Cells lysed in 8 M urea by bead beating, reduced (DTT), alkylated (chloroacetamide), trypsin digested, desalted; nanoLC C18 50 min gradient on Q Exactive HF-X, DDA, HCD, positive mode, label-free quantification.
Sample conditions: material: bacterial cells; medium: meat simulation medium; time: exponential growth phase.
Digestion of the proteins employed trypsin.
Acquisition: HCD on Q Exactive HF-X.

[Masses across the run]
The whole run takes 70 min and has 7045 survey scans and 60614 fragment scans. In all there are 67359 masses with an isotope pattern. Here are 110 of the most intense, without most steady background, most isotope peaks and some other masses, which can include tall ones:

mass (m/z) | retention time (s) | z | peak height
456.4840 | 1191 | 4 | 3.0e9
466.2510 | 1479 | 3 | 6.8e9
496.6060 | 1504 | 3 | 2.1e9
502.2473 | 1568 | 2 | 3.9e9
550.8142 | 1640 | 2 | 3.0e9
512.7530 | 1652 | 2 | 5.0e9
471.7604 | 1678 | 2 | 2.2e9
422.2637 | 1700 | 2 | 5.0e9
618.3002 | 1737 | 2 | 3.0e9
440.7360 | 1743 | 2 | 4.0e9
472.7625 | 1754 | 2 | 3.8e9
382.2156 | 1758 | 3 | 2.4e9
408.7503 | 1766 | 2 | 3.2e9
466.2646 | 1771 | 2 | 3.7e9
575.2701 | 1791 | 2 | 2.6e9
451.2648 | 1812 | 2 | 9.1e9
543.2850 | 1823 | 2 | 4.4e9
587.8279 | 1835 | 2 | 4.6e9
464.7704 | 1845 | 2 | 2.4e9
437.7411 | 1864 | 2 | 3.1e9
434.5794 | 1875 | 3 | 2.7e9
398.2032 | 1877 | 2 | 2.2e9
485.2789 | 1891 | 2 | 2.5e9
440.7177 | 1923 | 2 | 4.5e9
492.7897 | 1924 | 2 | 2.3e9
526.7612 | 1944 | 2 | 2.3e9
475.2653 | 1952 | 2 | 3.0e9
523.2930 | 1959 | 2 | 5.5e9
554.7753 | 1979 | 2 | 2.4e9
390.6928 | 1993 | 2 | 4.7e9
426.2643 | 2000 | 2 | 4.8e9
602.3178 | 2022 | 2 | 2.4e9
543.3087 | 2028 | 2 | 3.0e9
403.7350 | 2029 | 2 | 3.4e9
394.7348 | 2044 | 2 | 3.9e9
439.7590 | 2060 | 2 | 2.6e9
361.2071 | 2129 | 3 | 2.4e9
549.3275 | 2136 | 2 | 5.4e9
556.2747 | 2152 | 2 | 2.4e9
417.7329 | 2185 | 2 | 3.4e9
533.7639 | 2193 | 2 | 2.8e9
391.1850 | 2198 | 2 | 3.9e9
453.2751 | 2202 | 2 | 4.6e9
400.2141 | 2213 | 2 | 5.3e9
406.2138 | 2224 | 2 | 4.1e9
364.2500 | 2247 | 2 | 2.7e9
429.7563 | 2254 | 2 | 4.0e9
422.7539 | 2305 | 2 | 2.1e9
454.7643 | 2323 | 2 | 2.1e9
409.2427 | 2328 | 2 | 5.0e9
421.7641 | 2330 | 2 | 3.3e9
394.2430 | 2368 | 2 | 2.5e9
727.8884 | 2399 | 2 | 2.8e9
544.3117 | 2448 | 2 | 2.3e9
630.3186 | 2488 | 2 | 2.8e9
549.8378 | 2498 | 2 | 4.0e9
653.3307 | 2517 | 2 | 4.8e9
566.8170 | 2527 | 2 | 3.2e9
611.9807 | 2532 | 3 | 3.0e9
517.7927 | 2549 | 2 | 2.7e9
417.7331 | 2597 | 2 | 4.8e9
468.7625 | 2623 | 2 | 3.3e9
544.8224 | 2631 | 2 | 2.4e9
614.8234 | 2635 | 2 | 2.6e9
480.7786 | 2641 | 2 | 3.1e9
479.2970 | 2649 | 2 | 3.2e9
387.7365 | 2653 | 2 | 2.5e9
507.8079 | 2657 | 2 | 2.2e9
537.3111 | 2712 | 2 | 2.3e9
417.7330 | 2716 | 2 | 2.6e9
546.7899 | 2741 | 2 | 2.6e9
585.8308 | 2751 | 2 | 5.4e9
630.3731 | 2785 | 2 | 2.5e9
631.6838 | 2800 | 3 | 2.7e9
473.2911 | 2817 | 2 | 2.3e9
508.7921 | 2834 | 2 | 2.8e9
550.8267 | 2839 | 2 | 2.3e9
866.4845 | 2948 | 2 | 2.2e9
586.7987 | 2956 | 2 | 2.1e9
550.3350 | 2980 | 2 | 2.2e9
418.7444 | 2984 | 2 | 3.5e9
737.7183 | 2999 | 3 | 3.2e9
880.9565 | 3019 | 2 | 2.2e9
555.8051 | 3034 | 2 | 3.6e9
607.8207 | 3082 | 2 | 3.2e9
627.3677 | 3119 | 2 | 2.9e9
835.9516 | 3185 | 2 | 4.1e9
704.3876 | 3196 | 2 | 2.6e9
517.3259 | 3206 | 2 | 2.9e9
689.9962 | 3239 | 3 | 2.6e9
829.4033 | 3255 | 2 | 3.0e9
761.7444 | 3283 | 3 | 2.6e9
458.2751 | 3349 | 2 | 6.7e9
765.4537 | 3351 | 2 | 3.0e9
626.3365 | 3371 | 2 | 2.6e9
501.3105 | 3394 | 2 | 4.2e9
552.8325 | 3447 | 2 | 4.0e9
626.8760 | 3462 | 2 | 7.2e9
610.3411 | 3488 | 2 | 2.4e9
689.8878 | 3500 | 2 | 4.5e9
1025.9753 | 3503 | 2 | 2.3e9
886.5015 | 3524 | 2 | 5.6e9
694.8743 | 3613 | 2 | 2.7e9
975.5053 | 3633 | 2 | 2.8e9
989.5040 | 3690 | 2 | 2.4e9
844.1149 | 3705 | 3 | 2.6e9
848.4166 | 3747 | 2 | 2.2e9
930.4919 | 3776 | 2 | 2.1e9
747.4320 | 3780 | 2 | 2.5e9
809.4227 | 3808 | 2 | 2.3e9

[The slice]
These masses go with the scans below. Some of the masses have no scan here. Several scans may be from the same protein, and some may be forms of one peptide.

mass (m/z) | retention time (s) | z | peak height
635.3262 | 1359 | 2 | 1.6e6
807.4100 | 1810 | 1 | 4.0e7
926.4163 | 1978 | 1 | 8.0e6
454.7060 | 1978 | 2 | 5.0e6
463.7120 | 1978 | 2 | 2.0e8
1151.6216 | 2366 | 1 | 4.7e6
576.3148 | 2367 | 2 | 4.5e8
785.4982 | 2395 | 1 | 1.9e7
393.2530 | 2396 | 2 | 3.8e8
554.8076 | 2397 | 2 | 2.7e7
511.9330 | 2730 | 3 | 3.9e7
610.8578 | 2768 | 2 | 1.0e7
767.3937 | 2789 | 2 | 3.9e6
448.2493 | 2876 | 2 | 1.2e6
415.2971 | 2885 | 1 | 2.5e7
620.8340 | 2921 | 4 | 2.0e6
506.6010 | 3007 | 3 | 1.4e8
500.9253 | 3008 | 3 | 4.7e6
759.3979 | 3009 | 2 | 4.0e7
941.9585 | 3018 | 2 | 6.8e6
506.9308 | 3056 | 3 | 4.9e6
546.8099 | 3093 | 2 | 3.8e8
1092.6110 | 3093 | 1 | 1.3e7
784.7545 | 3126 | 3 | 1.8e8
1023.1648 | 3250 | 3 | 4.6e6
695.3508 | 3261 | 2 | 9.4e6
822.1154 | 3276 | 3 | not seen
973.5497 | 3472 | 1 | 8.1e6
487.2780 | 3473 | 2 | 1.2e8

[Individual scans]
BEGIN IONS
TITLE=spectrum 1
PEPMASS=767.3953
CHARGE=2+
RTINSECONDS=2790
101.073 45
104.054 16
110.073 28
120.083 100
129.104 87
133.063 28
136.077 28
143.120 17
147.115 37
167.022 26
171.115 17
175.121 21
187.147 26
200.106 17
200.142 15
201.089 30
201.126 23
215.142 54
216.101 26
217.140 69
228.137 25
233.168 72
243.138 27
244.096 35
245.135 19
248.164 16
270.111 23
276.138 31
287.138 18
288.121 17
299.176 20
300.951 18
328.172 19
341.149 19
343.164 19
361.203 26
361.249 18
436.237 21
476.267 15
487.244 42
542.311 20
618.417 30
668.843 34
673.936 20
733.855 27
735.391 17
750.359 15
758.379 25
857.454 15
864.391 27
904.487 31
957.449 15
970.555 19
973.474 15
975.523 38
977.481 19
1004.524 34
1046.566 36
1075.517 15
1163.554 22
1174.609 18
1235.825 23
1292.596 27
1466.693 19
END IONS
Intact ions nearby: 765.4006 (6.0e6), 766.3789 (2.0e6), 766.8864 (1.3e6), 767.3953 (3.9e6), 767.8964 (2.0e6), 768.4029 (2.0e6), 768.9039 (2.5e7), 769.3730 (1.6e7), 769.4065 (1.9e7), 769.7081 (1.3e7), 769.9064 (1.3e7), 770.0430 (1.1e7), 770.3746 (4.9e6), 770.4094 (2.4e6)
Fragment ions: 101.073: immonium Q; 104.054: immonium M; 175.121: y1; 735.391: parent-64^2; 758.379: parent-18^2; 864.391: y6; 977.481: y7; 1163.554: y8; 1292.596: y9
Match: KLEWINNQWM(ox)R - 90%

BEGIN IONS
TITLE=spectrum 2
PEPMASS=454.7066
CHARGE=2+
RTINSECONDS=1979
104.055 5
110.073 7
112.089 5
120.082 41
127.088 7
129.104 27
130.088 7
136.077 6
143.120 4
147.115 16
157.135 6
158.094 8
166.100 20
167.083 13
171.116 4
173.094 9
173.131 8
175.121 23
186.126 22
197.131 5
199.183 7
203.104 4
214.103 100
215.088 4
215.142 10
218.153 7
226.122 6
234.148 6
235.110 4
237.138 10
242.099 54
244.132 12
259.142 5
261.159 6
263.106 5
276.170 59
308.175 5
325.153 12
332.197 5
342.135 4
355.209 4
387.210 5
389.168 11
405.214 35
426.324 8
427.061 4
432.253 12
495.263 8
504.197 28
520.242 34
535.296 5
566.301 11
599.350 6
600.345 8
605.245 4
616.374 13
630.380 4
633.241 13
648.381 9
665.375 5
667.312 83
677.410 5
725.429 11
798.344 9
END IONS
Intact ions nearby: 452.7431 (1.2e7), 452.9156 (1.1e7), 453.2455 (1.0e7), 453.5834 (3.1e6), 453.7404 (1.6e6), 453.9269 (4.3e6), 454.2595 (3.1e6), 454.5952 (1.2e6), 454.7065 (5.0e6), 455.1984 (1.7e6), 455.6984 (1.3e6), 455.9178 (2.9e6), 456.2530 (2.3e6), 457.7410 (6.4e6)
Fragment ions: no ion series assigned
Match: unidentified

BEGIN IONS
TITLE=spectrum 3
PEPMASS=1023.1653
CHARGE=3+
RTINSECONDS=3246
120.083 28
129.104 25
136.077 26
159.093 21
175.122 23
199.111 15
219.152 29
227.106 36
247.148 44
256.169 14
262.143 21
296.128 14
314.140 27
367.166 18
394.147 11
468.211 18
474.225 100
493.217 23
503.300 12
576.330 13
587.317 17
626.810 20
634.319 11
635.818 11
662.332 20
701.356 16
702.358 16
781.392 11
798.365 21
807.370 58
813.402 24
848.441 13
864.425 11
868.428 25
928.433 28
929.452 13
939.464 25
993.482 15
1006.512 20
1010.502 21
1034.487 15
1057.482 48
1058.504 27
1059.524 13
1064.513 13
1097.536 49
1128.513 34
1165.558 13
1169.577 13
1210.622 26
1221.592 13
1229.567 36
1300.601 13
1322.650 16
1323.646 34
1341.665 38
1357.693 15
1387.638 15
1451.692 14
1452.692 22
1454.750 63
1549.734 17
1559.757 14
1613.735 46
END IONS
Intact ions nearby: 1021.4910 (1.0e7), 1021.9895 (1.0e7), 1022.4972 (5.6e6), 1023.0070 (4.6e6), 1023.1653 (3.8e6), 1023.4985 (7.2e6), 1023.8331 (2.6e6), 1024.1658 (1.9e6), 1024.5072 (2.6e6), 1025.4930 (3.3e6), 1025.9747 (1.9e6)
Fragment ions: 120.083: immonium F; 136.077: immonium Y; 159.093: immonium W; 175.122: y1; 199.111: PE-28 internal; 219.152: VF-28 internal; 227.106: PE internal; 247.148: VF internal; 296.128: PES-18 internal; 314.140: PES internal; 503.300: y4; 626.810: b11-18^2; 635.818: b11^2; 662.332: b12-18^2; 798.365: y14-18^2; 807.370: y14^2; 813.402: y6; 848.441: b7; 928.433: y7; 993.482: y8-64; 1006.512: b9; 1057.482: y8; 1058.504: y19-17^2; 1064.513: y9-64; 1128.513: y9; 1165.558: y10-64; 1169.577: b10; 1229.567: y10; 1300.601: y11; 1323.646: b12-18; 1341.665: b12; 1387.638: y12; 1454.750: b13; 1549.734: y14-64; 1613.735: y14
Match: KVFSAWESAYTALPESATAEDYM(ox)NTIR - 99%
Another precursor seems to contribute: AALETNSFLSAASFQETTR/2 at m/z 1022.52, with 256.169: b3; 781.392: y6; 868.428: y7; 939.464: y8; 1010.502: y9; 1097.536: y10; 1210.622: y11; 1357.693: y12

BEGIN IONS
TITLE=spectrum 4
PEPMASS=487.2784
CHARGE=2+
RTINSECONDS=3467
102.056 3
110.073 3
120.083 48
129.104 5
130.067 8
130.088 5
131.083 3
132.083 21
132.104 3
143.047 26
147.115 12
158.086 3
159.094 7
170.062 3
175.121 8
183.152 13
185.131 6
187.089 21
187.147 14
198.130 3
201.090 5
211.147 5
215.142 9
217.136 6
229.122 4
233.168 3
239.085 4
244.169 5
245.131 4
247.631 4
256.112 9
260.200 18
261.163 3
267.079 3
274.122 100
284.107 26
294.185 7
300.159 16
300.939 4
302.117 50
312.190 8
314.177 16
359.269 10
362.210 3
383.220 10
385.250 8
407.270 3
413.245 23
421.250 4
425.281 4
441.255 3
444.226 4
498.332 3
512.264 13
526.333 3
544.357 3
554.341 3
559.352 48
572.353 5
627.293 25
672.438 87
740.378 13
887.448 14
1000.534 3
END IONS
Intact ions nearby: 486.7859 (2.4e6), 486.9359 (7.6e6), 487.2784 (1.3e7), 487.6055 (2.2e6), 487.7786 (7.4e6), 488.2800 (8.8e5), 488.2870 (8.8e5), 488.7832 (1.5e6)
Fragment ions: 102.056: immonium E; 129.104: y1-18; 130.088: y1-17; 147.115: y1; 159.094: immonium W; 185.131: LA internal; 201.090: AE internal; 229.122: EV internal; 260.200: y2; 274.122: a2; 284.107: b2-18; 300.159: AEV internal; 302.117: b2; 314.177: LAE internal; 359.269: y3; 413.245: LAEV internal; 421.250: y7-17^2; 559.352: y5; 672.438: y6
Match: DWLAEVIK - 99%
Another precursor seems to contribute: FPITIFLDEAHR/3 at m/z 486.94, with 175.121: y1; 245.131: b2; 383.220: y3; 512.264: y4; 572.353: b5; 627.293: y5; 740.378: y6; 887.448: y7; 1000.534: y8

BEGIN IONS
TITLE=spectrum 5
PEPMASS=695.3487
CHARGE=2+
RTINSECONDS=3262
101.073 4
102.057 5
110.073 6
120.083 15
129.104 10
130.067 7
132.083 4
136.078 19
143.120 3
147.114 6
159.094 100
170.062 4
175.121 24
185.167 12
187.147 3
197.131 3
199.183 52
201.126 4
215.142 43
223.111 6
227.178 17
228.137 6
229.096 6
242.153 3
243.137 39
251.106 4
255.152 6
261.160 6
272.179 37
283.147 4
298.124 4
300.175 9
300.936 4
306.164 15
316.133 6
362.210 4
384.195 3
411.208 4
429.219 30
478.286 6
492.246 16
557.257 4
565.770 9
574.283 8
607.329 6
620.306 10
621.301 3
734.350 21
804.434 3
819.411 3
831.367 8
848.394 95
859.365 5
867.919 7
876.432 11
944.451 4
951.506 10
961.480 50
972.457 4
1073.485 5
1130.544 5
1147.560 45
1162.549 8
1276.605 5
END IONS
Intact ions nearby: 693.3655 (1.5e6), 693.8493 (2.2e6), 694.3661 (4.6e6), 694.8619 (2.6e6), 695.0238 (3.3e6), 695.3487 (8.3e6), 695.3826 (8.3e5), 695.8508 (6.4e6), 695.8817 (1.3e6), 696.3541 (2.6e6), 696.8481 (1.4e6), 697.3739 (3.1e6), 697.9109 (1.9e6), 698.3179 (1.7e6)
Fragment ions: 101.073: immonium Q; 102.057: immonium E; 159.094: immonium W; 175.121: y1; 215.142: a2; 228.137: IN internal; 229.096: NN internal; 243.137: b2; 272.179: WI-28 internal; 298.124: EW-18 internal; 300.175: WI internal; 306.164: y2; 316.133: EW internal; 411.208: b3-18; 429.219: b3; 492.246: y3; 565.770: y8-17^2; 574.283: y8^2; 620.306: y4; 734.350: y5; 831.367: y6-17; 848.394: y6; 944.451: y7-17; 961.480: y7; 1130.544: y8-17; 1147.560: y8; 1276.605: y9
Match: LEWINNQWMR - 99%

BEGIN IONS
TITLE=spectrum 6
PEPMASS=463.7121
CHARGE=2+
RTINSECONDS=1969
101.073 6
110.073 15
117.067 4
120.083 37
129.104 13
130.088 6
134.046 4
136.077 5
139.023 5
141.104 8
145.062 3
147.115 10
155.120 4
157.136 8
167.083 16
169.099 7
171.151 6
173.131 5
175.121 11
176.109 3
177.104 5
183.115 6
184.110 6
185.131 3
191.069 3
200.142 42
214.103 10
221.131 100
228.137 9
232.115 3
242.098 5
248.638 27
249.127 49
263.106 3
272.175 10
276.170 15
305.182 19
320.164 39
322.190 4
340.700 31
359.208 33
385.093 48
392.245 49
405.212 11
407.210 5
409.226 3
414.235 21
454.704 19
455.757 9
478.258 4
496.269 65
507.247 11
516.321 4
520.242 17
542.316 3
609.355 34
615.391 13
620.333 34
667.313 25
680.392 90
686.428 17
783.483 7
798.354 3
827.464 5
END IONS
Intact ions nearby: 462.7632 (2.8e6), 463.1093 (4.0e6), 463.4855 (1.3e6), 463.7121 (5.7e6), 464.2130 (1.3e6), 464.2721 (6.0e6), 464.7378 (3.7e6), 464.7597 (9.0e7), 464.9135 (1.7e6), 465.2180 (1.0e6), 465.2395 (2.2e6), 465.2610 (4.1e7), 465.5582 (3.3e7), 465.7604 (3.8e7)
Fragment ions: 101.073: a1; 120.083: immonium F; 175.121: y1; 232.115: a2; 242.098: b2-18; 276.170: y2; 405.212: y3; 454.704: parent-18^2; 520.242: y4; 667.313: y5; 798.354: y6
Match: QMFDETR - 90%

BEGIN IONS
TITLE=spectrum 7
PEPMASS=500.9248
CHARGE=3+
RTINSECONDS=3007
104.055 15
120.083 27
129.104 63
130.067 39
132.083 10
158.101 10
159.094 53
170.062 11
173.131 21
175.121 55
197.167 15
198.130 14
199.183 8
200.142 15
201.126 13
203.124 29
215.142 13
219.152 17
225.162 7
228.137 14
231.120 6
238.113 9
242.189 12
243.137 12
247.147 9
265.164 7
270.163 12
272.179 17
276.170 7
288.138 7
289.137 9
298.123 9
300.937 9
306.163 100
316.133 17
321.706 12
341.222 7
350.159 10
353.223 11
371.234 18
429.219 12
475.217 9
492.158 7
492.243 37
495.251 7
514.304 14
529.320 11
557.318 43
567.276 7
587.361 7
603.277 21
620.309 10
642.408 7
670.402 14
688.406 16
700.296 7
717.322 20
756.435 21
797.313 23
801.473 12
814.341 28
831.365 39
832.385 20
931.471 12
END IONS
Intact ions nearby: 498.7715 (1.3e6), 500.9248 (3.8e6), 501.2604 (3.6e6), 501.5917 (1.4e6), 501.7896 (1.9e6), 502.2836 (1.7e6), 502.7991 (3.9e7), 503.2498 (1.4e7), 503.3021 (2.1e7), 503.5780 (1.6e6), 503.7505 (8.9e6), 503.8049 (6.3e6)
Relative to scan 5, this peptide measures about 111.07 Da heavier. Shared peaks include scan 5's y1, y2, y3 and y4.
Fragment ions: 104.055: immonium M; 159.094: immonium W; 175.121: y1; 200.142: IN-28 internal; 215.142: LE-28 internal; 225.162: b2-17; 228.137: IN internal; 238.113: y3-17^2; 242.189: b2; 243.137: LE internal; 288.138: EW-28 internal; 289.137: y2-17; 298.123: EW-18 internal; 306.163: y2; 316.133: EW internal; 353.223: b3-18; 371.234: b3; 429.219: LEW internal; 475.217: y3-17; 492.243: y3; 495.251: parent-17^3; 529.320: a4; 557.318: b4; 603.277: y4-17; 620.309: y4; 642.408: a5; 670.402: b5; 700.296: y5-17; 717.322: y5; 814.341: y6-17; 831.365: y6
Match: KLEWINN(-nh3)QWMR - 65%; or KLEWINNQ(-nh3)WMR - 5%

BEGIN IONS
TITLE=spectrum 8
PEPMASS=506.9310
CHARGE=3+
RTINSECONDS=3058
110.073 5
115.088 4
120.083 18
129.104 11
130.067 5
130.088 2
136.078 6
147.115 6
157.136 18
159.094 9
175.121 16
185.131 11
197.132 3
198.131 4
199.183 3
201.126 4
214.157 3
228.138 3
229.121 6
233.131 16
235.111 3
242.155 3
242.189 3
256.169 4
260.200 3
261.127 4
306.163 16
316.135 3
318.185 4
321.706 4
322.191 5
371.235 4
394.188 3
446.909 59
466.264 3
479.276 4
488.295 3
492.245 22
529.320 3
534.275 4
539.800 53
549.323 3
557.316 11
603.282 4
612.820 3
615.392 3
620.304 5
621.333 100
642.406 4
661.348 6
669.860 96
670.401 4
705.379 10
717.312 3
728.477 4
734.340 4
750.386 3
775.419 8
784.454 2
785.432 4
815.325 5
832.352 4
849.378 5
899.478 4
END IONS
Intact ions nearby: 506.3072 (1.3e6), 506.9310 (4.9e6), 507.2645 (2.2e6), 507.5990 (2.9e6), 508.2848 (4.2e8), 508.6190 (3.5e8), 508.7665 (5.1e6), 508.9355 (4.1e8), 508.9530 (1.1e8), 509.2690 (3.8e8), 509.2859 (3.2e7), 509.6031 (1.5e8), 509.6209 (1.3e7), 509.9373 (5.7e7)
Against scan 5, this peptide measures about 129.09 Da heavier. Recurring here: that scan's y1, y2, y3 and y4.
Fragment ions: 159.094: immonium W; 175.121: y1; 242.189: b2; 306.163: y2; 371.235: b3; 492.245: y3; 529.320: a4; 557.316: b4; 603.282: y4-17; 620.304: y4; 642.406: a5; 670.401: b5; 785.432: b6; 832.352: y6-17; 849.378: y6; 899.478: b7
Match: KLEWIN(deam)NQWMR - 95%

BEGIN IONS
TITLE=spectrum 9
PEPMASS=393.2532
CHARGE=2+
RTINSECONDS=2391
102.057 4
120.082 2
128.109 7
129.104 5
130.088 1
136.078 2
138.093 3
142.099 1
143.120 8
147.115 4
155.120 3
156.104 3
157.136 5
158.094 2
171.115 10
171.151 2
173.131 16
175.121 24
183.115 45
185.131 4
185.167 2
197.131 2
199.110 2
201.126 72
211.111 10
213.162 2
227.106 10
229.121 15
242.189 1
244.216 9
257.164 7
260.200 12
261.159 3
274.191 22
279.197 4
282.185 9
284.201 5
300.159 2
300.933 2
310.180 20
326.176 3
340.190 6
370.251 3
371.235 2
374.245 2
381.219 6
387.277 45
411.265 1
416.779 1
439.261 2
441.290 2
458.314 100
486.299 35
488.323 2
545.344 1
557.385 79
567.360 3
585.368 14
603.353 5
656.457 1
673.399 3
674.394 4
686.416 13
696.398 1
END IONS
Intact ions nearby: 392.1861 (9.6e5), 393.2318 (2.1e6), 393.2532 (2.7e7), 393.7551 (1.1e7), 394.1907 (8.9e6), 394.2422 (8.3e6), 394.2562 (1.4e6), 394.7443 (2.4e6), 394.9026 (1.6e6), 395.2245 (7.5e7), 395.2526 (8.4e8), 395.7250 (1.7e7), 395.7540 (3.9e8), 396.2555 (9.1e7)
Fragment ions: 102.057: a1; 143.120: VA-28 internal; 158.094: y1-17; 171.115: VA internal; 175.121: y1; 185.167: LV-28 internal; 201.126: a2; 211.111: b2-18; 213.162: LV internal; 229.121: b2; 257.164: y2-17; 274.191: y2; 279.197: y5^2; 284.201: VAL internal; 310.180: b3-18; 370.251: y3-17; 381.219: b4-18; 387.277: y3; 441.290: y4-17; 458.314: y4; 557.385: y5; 656.457: y6
Match: EVVALVR - 99%
Another precursor seems to contribute: IADLISR/2 at m/z 394.24, with 185.131: b2; 300.159: b3; 488.323: y4; 603.353: y5; 674.394: y6

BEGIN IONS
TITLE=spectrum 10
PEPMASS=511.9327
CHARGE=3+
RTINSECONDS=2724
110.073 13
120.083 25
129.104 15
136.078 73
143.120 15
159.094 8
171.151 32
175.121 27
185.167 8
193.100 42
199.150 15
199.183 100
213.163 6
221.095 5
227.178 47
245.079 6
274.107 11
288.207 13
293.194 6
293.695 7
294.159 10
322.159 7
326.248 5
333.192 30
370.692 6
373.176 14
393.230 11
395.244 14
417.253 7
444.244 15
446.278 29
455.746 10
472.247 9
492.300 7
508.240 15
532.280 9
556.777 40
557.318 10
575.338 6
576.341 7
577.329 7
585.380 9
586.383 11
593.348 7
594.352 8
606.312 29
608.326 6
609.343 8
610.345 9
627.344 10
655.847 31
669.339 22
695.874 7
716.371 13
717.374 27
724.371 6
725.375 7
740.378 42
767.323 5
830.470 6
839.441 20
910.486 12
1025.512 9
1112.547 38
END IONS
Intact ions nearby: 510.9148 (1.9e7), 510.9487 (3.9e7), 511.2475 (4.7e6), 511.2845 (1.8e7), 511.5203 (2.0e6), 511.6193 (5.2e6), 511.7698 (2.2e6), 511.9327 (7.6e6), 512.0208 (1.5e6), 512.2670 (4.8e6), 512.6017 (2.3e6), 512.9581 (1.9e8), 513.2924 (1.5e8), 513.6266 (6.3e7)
Fragment ions: 159.094: immonium W; 175.121: y1; 322.159: y2; 508.240: y3; 557.318: b4
Match: KLEWINNQWM(ox)R - 90%

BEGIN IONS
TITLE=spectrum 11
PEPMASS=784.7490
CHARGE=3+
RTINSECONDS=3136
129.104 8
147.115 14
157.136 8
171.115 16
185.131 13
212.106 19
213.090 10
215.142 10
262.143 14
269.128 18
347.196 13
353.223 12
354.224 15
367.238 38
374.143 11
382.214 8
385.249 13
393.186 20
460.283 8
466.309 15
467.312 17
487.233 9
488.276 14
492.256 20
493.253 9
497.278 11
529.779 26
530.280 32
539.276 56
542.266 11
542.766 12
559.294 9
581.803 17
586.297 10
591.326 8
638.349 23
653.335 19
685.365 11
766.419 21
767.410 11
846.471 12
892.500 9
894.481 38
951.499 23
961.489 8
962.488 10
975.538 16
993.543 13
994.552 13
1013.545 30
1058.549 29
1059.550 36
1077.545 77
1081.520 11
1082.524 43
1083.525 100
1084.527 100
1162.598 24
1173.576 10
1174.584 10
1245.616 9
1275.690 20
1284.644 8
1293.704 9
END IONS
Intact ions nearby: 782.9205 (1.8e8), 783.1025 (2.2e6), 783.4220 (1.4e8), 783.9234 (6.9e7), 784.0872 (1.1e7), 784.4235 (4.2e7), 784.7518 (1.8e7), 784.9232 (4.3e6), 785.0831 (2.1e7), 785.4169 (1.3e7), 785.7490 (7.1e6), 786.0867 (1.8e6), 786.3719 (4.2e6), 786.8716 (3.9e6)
Fragment ions: 129.104: y1-18; 147.115: y1; 157.136: a2; 185.131: b2; 212.106: PN internal; 262.143: y2; 269.128: GPN internal; 374.143: PEM(ox) internal; 382.214: GPNL internal; 393.186: y3; 492.256: y4; 539.276: y9^2; 581.803: b11^2; 586.297: PEM(ox)LV internal; 591.326: y5; 638.349: b12^2; 653.335: b6; 685.365: PEM(ox)LVV internal; 766.419: b7; 894.481: b8; 951.499: b9; 962.488: y8-18; 1013.545: y9-64; 1077.545: y9; 1162.598: b11; 1275.690: b12
Match: IATTHEIQGPNLPEM(ox)LVVMDK - 99%
Another precursor seems to contribute: LLNHTLAETLADPDSGEIIAEK/3 at m/z 784.09, with 347.196: y3; 460.283: y4; 846.471: y8; 892.500: b8; 993.543: b9; 1058.549: y10; 1173.576: y11

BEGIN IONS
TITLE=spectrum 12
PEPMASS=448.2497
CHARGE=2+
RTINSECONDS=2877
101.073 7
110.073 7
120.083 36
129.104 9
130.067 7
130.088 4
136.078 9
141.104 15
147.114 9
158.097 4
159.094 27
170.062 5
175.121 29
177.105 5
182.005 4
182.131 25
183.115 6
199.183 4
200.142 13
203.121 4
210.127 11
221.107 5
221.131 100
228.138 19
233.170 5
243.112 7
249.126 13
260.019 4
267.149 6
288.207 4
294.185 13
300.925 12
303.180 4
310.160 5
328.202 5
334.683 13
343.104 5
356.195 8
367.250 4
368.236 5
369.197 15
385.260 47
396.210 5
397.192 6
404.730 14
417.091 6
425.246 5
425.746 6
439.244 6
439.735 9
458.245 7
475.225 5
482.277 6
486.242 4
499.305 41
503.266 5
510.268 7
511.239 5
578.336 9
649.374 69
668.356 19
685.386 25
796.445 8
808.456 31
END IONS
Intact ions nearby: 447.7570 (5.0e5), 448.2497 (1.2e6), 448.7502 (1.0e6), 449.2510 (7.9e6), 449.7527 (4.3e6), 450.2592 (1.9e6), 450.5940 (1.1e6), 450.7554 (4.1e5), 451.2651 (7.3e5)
Fragment ions: 158.097: y1-17; 159.094: immonium W; 175.121: y1; 183.115: a2; 288.207: y2; 334.683: y5-17^2; 367.250: y3-18; 368.236: y3-17; 369.197: a3; 385.260: y3; 397.192: b3; 439.244: parent-18^2; 439.735: parent-17^2; 482.277: y4-17; 499.305: y4; 511.239: b4; 668.356: y5-17; 685.386: y5
Match: N(-nh3)LWNPIR - 60%

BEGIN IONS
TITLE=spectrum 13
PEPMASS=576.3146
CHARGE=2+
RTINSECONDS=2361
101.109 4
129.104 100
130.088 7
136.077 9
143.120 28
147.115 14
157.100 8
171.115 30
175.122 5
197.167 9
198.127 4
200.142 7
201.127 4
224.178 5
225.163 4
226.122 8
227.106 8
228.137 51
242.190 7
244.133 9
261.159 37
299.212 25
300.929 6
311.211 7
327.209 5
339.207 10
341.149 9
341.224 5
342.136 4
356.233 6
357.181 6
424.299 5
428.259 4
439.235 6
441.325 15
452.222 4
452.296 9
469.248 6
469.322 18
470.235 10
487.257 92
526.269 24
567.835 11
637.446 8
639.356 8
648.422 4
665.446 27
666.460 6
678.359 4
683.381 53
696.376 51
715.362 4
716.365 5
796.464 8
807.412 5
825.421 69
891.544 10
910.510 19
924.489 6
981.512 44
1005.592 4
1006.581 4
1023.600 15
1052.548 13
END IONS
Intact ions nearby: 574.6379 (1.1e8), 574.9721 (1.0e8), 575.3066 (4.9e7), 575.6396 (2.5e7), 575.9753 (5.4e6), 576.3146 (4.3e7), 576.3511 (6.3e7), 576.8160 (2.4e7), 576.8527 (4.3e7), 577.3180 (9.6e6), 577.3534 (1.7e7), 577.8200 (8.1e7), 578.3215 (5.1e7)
Fragment ions: 136.077: immonium Y; 143.120: a2; 171.115: b2; 175.122: y1; 200.142: a3; 228.137: b3; 299.212: a4; 327.209: b4; 357.181: AGVE internal; 439.235: y3; 526.269: y4; 639.356: y5; 696.376: y6; 807.412: y7-18; 825.421: y7; 924.489: y8; 981.512: y9; 1052.548: y10
Match: VAGVEGISYTR - 99%

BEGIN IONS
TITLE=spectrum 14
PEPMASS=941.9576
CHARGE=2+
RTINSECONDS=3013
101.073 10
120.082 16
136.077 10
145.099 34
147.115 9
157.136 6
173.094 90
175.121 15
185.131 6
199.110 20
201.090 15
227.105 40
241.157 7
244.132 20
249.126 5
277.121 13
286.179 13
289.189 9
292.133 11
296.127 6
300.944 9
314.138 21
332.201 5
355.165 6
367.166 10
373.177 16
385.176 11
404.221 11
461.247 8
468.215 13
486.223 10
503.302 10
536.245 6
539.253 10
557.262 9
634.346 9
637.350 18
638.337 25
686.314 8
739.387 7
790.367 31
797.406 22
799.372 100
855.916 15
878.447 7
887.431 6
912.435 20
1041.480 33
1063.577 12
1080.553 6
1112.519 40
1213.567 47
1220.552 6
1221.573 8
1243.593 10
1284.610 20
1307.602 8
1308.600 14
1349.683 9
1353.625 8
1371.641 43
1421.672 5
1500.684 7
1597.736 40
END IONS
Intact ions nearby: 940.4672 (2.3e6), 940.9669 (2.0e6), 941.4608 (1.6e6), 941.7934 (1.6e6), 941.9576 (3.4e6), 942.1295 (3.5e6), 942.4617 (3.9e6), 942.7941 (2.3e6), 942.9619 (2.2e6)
Fragment ions: 136.077: immonium Y; 145.099: a2; 157.136: AL-28 internal; 173.094: b2; 175.121: y1; 185.131: AL internal; 199.110: PE-28 internal; 201.090: AE internal; 227.105: PE internal; 244.132: ATA internal; 286.179: b3; 296.127: PES-18 internal; 314.138: PES internal; 373.177: ATAE internal; 385.176: PESA internal; 486.223: PESAT internal; 503.302: y4; 557.262: PESATA internal; 634.346: y5; 790.367: y14-18^2; 797.406: y6; 799.372: y14^2; 855.916: y15^2; 912.435: y7; 1041.480: y8; 1112.519: y9; 1213.567: y10; 1284.610: y11; 1353.625: y12-18; 1371.641: y12; 1500.684: y13; 1597.736: y14
Match: TALPESATAEDYMNTIR - 99%

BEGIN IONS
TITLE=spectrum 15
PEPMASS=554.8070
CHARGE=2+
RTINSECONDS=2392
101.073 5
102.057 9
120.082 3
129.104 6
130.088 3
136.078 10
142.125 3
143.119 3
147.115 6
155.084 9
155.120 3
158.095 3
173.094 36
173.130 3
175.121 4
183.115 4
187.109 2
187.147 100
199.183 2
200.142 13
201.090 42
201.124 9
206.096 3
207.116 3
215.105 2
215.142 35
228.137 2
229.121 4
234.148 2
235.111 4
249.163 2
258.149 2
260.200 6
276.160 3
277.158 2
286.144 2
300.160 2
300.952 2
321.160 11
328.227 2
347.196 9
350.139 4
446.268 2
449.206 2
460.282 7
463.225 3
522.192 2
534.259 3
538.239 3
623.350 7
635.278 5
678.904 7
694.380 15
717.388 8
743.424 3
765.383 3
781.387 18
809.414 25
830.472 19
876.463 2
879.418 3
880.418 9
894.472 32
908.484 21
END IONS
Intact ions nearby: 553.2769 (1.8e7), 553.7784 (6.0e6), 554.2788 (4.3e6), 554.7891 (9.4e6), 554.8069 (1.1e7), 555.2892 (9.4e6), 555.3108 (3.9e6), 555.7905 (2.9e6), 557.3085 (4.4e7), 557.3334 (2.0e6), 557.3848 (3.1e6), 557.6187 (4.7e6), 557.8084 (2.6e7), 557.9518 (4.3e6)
Fragment ions: 129.104: y1-18; 130.088: y1-17; 147.115: y1; 187.147: a2; 215.142: b2; 260.200: y2; 328.227: b3; 446.268: y4; 717.388: y7-64; 781.387: y7; 830.472: y8-64; 876.463: y8-18; 894.472: y8
Match: TILSTM(ox)ADIK - 99%
Another precursor seems to contribute: AEVDAYLAEK/2 at m/z 554.79, with 201.090: b2; 276.160: y2; 300.160: b3; 347.196: y3; 460.282: y4; 623.350: y5; 809.414: y7; 908.484: y8

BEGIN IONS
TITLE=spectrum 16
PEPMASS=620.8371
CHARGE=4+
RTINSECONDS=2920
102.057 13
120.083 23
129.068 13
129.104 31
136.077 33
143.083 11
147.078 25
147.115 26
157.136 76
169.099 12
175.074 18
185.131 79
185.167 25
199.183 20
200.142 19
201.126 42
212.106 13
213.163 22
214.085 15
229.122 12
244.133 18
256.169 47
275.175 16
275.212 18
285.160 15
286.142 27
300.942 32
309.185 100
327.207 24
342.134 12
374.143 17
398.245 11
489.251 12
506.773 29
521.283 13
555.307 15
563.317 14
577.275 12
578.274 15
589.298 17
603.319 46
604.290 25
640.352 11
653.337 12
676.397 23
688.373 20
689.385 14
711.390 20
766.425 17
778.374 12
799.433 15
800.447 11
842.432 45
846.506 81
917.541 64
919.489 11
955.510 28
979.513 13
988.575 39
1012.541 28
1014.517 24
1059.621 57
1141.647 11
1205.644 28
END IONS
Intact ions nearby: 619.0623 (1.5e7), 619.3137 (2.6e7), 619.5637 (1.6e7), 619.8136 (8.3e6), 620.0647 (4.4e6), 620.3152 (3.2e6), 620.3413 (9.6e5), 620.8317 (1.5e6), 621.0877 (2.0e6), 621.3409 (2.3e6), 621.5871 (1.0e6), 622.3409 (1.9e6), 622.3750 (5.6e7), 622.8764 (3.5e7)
Against scan 11, this peptide measures about 128.09 Da heavier. The peaks in common include that scan's b2, b6, b7 and y1. Shifted by that mass, divided by the ion's charge: scan 11's y3 to 521.283 (y4 here), y9 to 1205.644 (y10 here), y9^2 to 603.319 (y10^2 here).
Fragment ions: 102.057: immonium E; 129.104: y1-18; 147.115: y1; 157.136: a2; 185.131: b2; 275.212: y2; 521.283: y4; 603.319: y10^2; 653.337: b6; 766.425: b7; 1141.647: y10-64; 1205.644: y10
Match: IATTHEIQGPNLPEM(ox)LVVMDKK - 85%

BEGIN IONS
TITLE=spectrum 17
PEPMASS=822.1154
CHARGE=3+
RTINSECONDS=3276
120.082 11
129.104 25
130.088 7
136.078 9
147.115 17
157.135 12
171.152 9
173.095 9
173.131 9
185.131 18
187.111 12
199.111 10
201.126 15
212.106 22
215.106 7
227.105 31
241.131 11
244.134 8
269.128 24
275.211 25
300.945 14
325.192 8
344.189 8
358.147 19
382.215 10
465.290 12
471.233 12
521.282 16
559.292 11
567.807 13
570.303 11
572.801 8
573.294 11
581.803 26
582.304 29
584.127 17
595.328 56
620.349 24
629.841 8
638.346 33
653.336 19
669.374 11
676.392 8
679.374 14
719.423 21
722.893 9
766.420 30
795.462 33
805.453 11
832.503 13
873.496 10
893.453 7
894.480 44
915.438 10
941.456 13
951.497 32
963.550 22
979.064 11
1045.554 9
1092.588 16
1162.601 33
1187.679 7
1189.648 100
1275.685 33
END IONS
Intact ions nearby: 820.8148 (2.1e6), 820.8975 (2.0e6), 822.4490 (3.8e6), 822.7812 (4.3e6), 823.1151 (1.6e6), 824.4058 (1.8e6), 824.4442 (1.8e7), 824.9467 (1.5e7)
Against scan 16, this peptide measures about 15.99 Da lighter. Recurring here: scan 16's b2, b6, b7, y1, y2 and y4. Moved by the same mass, divided by the ion's charge: scan 16's y10 to 1189.648, y10^2 to 595.328.
Fragment ions: 129.104: y1-18; 130.088: y1-17; 147.115: y1; 157.135: a2; 173.095: AT internal; 185.131: b2; 187.111: y3-17^2; 199.111: PE-28 internal; 212.106: PN internal; 227.105: PE internal; 244.134: DK internal; 269.128: GPN internal; 275.211: y2; 325.192: PNL internal; 358.147: PEM internal; 382.215: GPNL internal; 471.233: LPEM internal; 521.282: y4; 570.303: PEMLV internal; 572.801: b11-18^2; 573.294: b11-17^2; 581.803: b11^2; 582.304: b11^2 iso1; 595.328: y10^2; 620.349: y5; 638.346: b12^2; 653.336: b6; 669.374: PEMLVV internal; 719.423: y6; 766.420: b7; 832.503: y7; 894.480: b8; 951.497: b9; 963.550: y8; 1092.588: y9; 1162.601: b11; 1189.648: y10; 1275.685: b12
Match: IATTHEIQGPNLPEMLVVMDKK - 99%

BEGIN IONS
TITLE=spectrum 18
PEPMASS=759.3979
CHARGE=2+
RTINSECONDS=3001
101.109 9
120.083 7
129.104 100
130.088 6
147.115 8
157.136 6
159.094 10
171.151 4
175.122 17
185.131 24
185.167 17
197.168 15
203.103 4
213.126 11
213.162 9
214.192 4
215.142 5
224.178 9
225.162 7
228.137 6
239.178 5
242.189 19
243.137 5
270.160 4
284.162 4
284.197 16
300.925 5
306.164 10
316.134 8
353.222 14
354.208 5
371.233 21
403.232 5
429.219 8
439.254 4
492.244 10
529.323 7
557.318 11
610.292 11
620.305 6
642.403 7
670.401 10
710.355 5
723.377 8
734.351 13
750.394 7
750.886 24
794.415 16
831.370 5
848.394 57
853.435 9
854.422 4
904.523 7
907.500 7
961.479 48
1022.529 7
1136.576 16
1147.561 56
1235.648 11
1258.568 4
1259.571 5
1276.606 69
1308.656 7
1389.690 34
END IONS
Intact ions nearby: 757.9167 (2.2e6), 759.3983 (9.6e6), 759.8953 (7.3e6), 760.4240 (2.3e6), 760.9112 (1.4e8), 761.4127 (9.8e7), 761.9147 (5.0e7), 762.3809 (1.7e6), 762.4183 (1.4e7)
Against scan 8, the neutral mass is about 0.99 Da lighter. Shared peaks include scan 8's b2, b3, b4, b5, y1, y2, y3 and y4. Moved by the same mass: that scan's y6 to 848.394.
Fragment ions: 101.109: a1; 159.094: immonium W; 175.122: y1; 214.192: a2; 215.142: LE-28 internal; 224.178: b2-18; 225.162: b2-17; 228.137: IN internal; 242.189: b2; 243.137: LE internal; 306.164: y2; 316.134: EW internal; 353.222: b3-18; 354.208: b3-17; 371.233: b3; 429.219: LEW internal; 492.244: y3; 529.323: a4; 557.318: b4; 620.305: y4; 642.403: a5; 670.401: b5; 734.351: y5; 750.394: parent-18^2; 750.886: parent-17^2; 831.370: y6-17; 848.394: y6; 961.479: y7; 1147.561: y8; 1259.571: y9-17; 1276.606: y9; 1389.690: y10
Match: KLEWINNQWMR - 99%

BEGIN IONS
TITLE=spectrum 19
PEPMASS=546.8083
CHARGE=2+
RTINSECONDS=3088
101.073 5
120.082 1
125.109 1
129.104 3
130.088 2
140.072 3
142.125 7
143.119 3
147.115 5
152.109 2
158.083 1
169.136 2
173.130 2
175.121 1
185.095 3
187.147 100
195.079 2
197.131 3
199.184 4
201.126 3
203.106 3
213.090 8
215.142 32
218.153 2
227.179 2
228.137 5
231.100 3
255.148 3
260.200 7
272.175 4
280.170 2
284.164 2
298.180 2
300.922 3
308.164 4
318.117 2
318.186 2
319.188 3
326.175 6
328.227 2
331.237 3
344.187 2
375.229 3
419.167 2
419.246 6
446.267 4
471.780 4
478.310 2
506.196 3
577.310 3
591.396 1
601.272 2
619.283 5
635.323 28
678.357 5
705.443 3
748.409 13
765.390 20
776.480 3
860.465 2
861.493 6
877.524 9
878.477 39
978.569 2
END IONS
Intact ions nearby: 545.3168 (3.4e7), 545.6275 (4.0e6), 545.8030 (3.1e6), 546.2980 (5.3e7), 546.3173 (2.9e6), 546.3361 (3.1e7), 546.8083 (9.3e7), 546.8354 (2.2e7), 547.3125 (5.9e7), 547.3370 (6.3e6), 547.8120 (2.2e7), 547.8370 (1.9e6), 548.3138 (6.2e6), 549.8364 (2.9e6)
Compared with scan 15, this peptide measures about 16.00 Da lighter. The peaks in common include scan 15's b2, b3, y1, y2 and y4. Moved by the same mass: that scan's y7 to 765.390, y8 to 878.477.
Fragment ions: 129.104: y1-18; 130.088: y1-17; 147.115: y1; 173.130: LS-28 internal; 187.147: a2; 197.131: b2-18; 199.184: IL-28 internal; 201.126: LS internal; 215.142: b2; 227.179: IL internal; 260.200: y2; 318.117: MAD internal; 328.227: b3; 375.229: y3; 419.167: TMAD internal; 446.267: y4; 577.310: y5; 678.357: y6; 765.390: y7; 860.465: y8-18; 878.477: y8
Match: TILSTMADIK - 99%
Another precursor seems to contribute: LTTANLFLAK/2 at m/z 546.34, with 218.153: y2; 331.237: y3; 478.310: y4; 591.396: y5; 705.443: y6; 776.480: y7; 877.524: y8; 978.569: y9

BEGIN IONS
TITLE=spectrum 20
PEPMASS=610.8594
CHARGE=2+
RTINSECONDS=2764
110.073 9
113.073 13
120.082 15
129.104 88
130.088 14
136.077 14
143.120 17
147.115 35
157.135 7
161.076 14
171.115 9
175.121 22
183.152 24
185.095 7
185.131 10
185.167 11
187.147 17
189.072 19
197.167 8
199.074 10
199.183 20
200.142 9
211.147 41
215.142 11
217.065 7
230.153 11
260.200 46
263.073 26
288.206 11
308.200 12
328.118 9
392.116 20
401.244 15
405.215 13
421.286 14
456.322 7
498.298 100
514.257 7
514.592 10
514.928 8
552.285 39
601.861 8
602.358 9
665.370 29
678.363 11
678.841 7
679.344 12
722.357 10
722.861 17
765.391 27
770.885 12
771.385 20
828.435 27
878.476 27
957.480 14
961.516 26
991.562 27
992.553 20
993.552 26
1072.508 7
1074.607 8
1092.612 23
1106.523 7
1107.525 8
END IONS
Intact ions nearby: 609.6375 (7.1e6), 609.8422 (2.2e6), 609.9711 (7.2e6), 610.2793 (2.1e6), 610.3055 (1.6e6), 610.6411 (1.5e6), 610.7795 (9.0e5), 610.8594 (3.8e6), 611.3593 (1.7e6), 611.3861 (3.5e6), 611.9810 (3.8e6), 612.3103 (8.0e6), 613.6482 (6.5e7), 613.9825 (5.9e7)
Compared with scan 19, this peptide measures about 128.10 Da heavier. The peaks in common include scan 19's y1, y2, y6, y7 and y8. Moved by the same mass: that scan's b3 to 456.322 (b4 here).
Fragment ions: 129.104: y1-18; 130.088: y1-17; 147.115: y1; 230.153: b2; 260.200: y2; 456.322: b4; 678.363: y6; 765.391: y7; 878.476: y8; 961.516: b9; 991.562: y9; 1074.607: b10; 1092.612: y10
Match: KTILSTMADIK - 99%

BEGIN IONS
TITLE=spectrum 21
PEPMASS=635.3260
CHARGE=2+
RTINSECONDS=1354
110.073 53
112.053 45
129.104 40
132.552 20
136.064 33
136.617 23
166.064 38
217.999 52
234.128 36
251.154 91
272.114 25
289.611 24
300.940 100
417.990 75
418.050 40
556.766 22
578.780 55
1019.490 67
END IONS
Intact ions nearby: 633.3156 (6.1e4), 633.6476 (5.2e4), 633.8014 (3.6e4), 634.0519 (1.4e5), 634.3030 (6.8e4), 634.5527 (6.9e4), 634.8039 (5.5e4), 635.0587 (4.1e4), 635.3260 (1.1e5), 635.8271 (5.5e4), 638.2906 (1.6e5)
Fragment ions: no ion series assigned
Match: not identified

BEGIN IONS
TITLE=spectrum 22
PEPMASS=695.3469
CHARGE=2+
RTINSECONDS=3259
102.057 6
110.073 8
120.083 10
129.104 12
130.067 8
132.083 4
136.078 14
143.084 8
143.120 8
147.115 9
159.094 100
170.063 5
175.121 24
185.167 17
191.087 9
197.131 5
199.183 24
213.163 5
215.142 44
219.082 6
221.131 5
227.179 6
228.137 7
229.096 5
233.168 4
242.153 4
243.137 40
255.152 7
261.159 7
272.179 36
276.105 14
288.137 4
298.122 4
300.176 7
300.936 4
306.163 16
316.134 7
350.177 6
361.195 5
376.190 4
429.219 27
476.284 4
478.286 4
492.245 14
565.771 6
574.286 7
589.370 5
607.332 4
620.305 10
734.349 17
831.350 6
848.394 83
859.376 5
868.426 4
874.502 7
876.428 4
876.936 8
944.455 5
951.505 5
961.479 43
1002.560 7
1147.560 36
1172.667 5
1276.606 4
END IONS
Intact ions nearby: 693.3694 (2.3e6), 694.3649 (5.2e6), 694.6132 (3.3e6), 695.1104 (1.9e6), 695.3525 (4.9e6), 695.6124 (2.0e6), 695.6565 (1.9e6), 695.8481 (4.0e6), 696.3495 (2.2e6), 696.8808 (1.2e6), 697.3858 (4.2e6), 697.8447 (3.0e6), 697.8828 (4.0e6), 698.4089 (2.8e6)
The same precursor as scan 5 and at about the same time. The peaks in common include that scan's y3, y4, y5, y6, y7, y8, y8^2 and y9.
Fragment ions: 102.057: immonium E; 159.094: immonium W; 175.121: y1; 215.142: a2; 228.137: IN internal; 229.096: NN internal; 243.137: b2; 272.179: WI-28 internal; 288.137: EW-28 internal; 298.122: EW-18 internal; 300.176: WI internal; 306.163: y2; 316.134: EW internal; 429.219: b3; 492.245: y3; 565.771: y8-17^2; 574.286: y8^2; 620.305: y4; 734.349: y5; 848.394: y6; 944.455: y7-17; 961.479: y7; 1147.560: y8; 1276.606: y9
Match: LEWINNQWMR - 99%

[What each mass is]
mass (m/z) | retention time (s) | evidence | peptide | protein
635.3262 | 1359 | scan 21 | unknown | -
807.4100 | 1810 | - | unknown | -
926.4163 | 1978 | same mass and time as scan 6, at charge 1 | QMFDETR | gltX
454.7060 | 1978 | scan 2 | unknown | -
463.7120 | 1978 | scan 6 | QMFDETR | gltX
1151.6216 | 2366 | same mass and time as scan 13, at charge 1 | VAGVEGISYTR | gltX
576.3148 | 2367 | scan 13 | VAGVEGISYTR | gltX
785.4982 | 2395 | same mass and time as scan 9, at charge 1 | EVVALVR | gltX
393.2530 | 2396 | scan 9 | EVVALVR | gltX
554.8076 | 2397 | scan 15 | TILSTM(ox)ADIK | gltX
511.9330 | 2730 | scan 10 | KLEWINNQWM(ox)R | gltX
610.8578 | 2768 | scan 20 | KTILSTMADIK | gltX
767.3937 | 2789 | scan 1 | KLEWINNQWM(ox)R | gltX
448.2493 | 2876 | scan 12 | N(-nh3)LWNPIR (uncertain) | gltX, if the peptide is right
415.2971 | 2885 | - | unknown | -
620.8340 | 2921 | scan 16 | IATTHEIQGPNLPEM(ox)LVVMDKK | gltX
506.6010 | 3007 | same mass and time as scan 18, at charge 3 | KLEWINNQWMR | gltX
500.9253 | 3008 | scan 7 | KLEWINN(-nh3)QWMR (uncertain) | gltX, if the peptide is right
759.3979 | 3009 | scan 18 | KLEWINNQWMR | gltX
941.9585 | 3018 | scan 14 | TALPESATAEDYMNTIR | gltX
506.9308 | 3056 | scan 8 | KLEWIN(deam)NQWMR | gltX
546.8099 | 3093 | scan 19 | TILSTMADIK | gltX
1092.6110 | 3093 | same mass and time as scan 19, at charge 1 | TILSTMADIK | gltX
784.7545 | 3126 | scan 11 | IATTHEIQGPNLPEM(ox)LVVMDK | gltX
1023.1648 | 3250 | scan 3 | KVFSAWESAYTALPESATAEDYM(ox)NTIR | gltX
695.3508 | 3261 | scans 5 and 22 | LEWINNQWMR | gltX
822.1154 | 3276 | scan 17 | IATTHEIQGPNLPEMLVVMDKK | gltX
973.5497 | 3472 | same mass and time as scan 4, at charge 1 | DWLAEVIK | gltX
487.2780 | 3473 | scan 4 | DWLAEVIK | gltX

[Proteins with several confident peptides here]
- Scans 1, 3, 4, 5, 6, 8, 9, 10, 11, 13, 14, 15, 16, 17, 18, 19, 20 and 22: 12 peptides of Glutamate--tRNA ligase (gltX, A0ABM9V7U8). These scans cover residues 310-316, 328-338, 368-393, 417-443 and 462-493 of its 498 residues. Scans 7 and 12 may belong here too.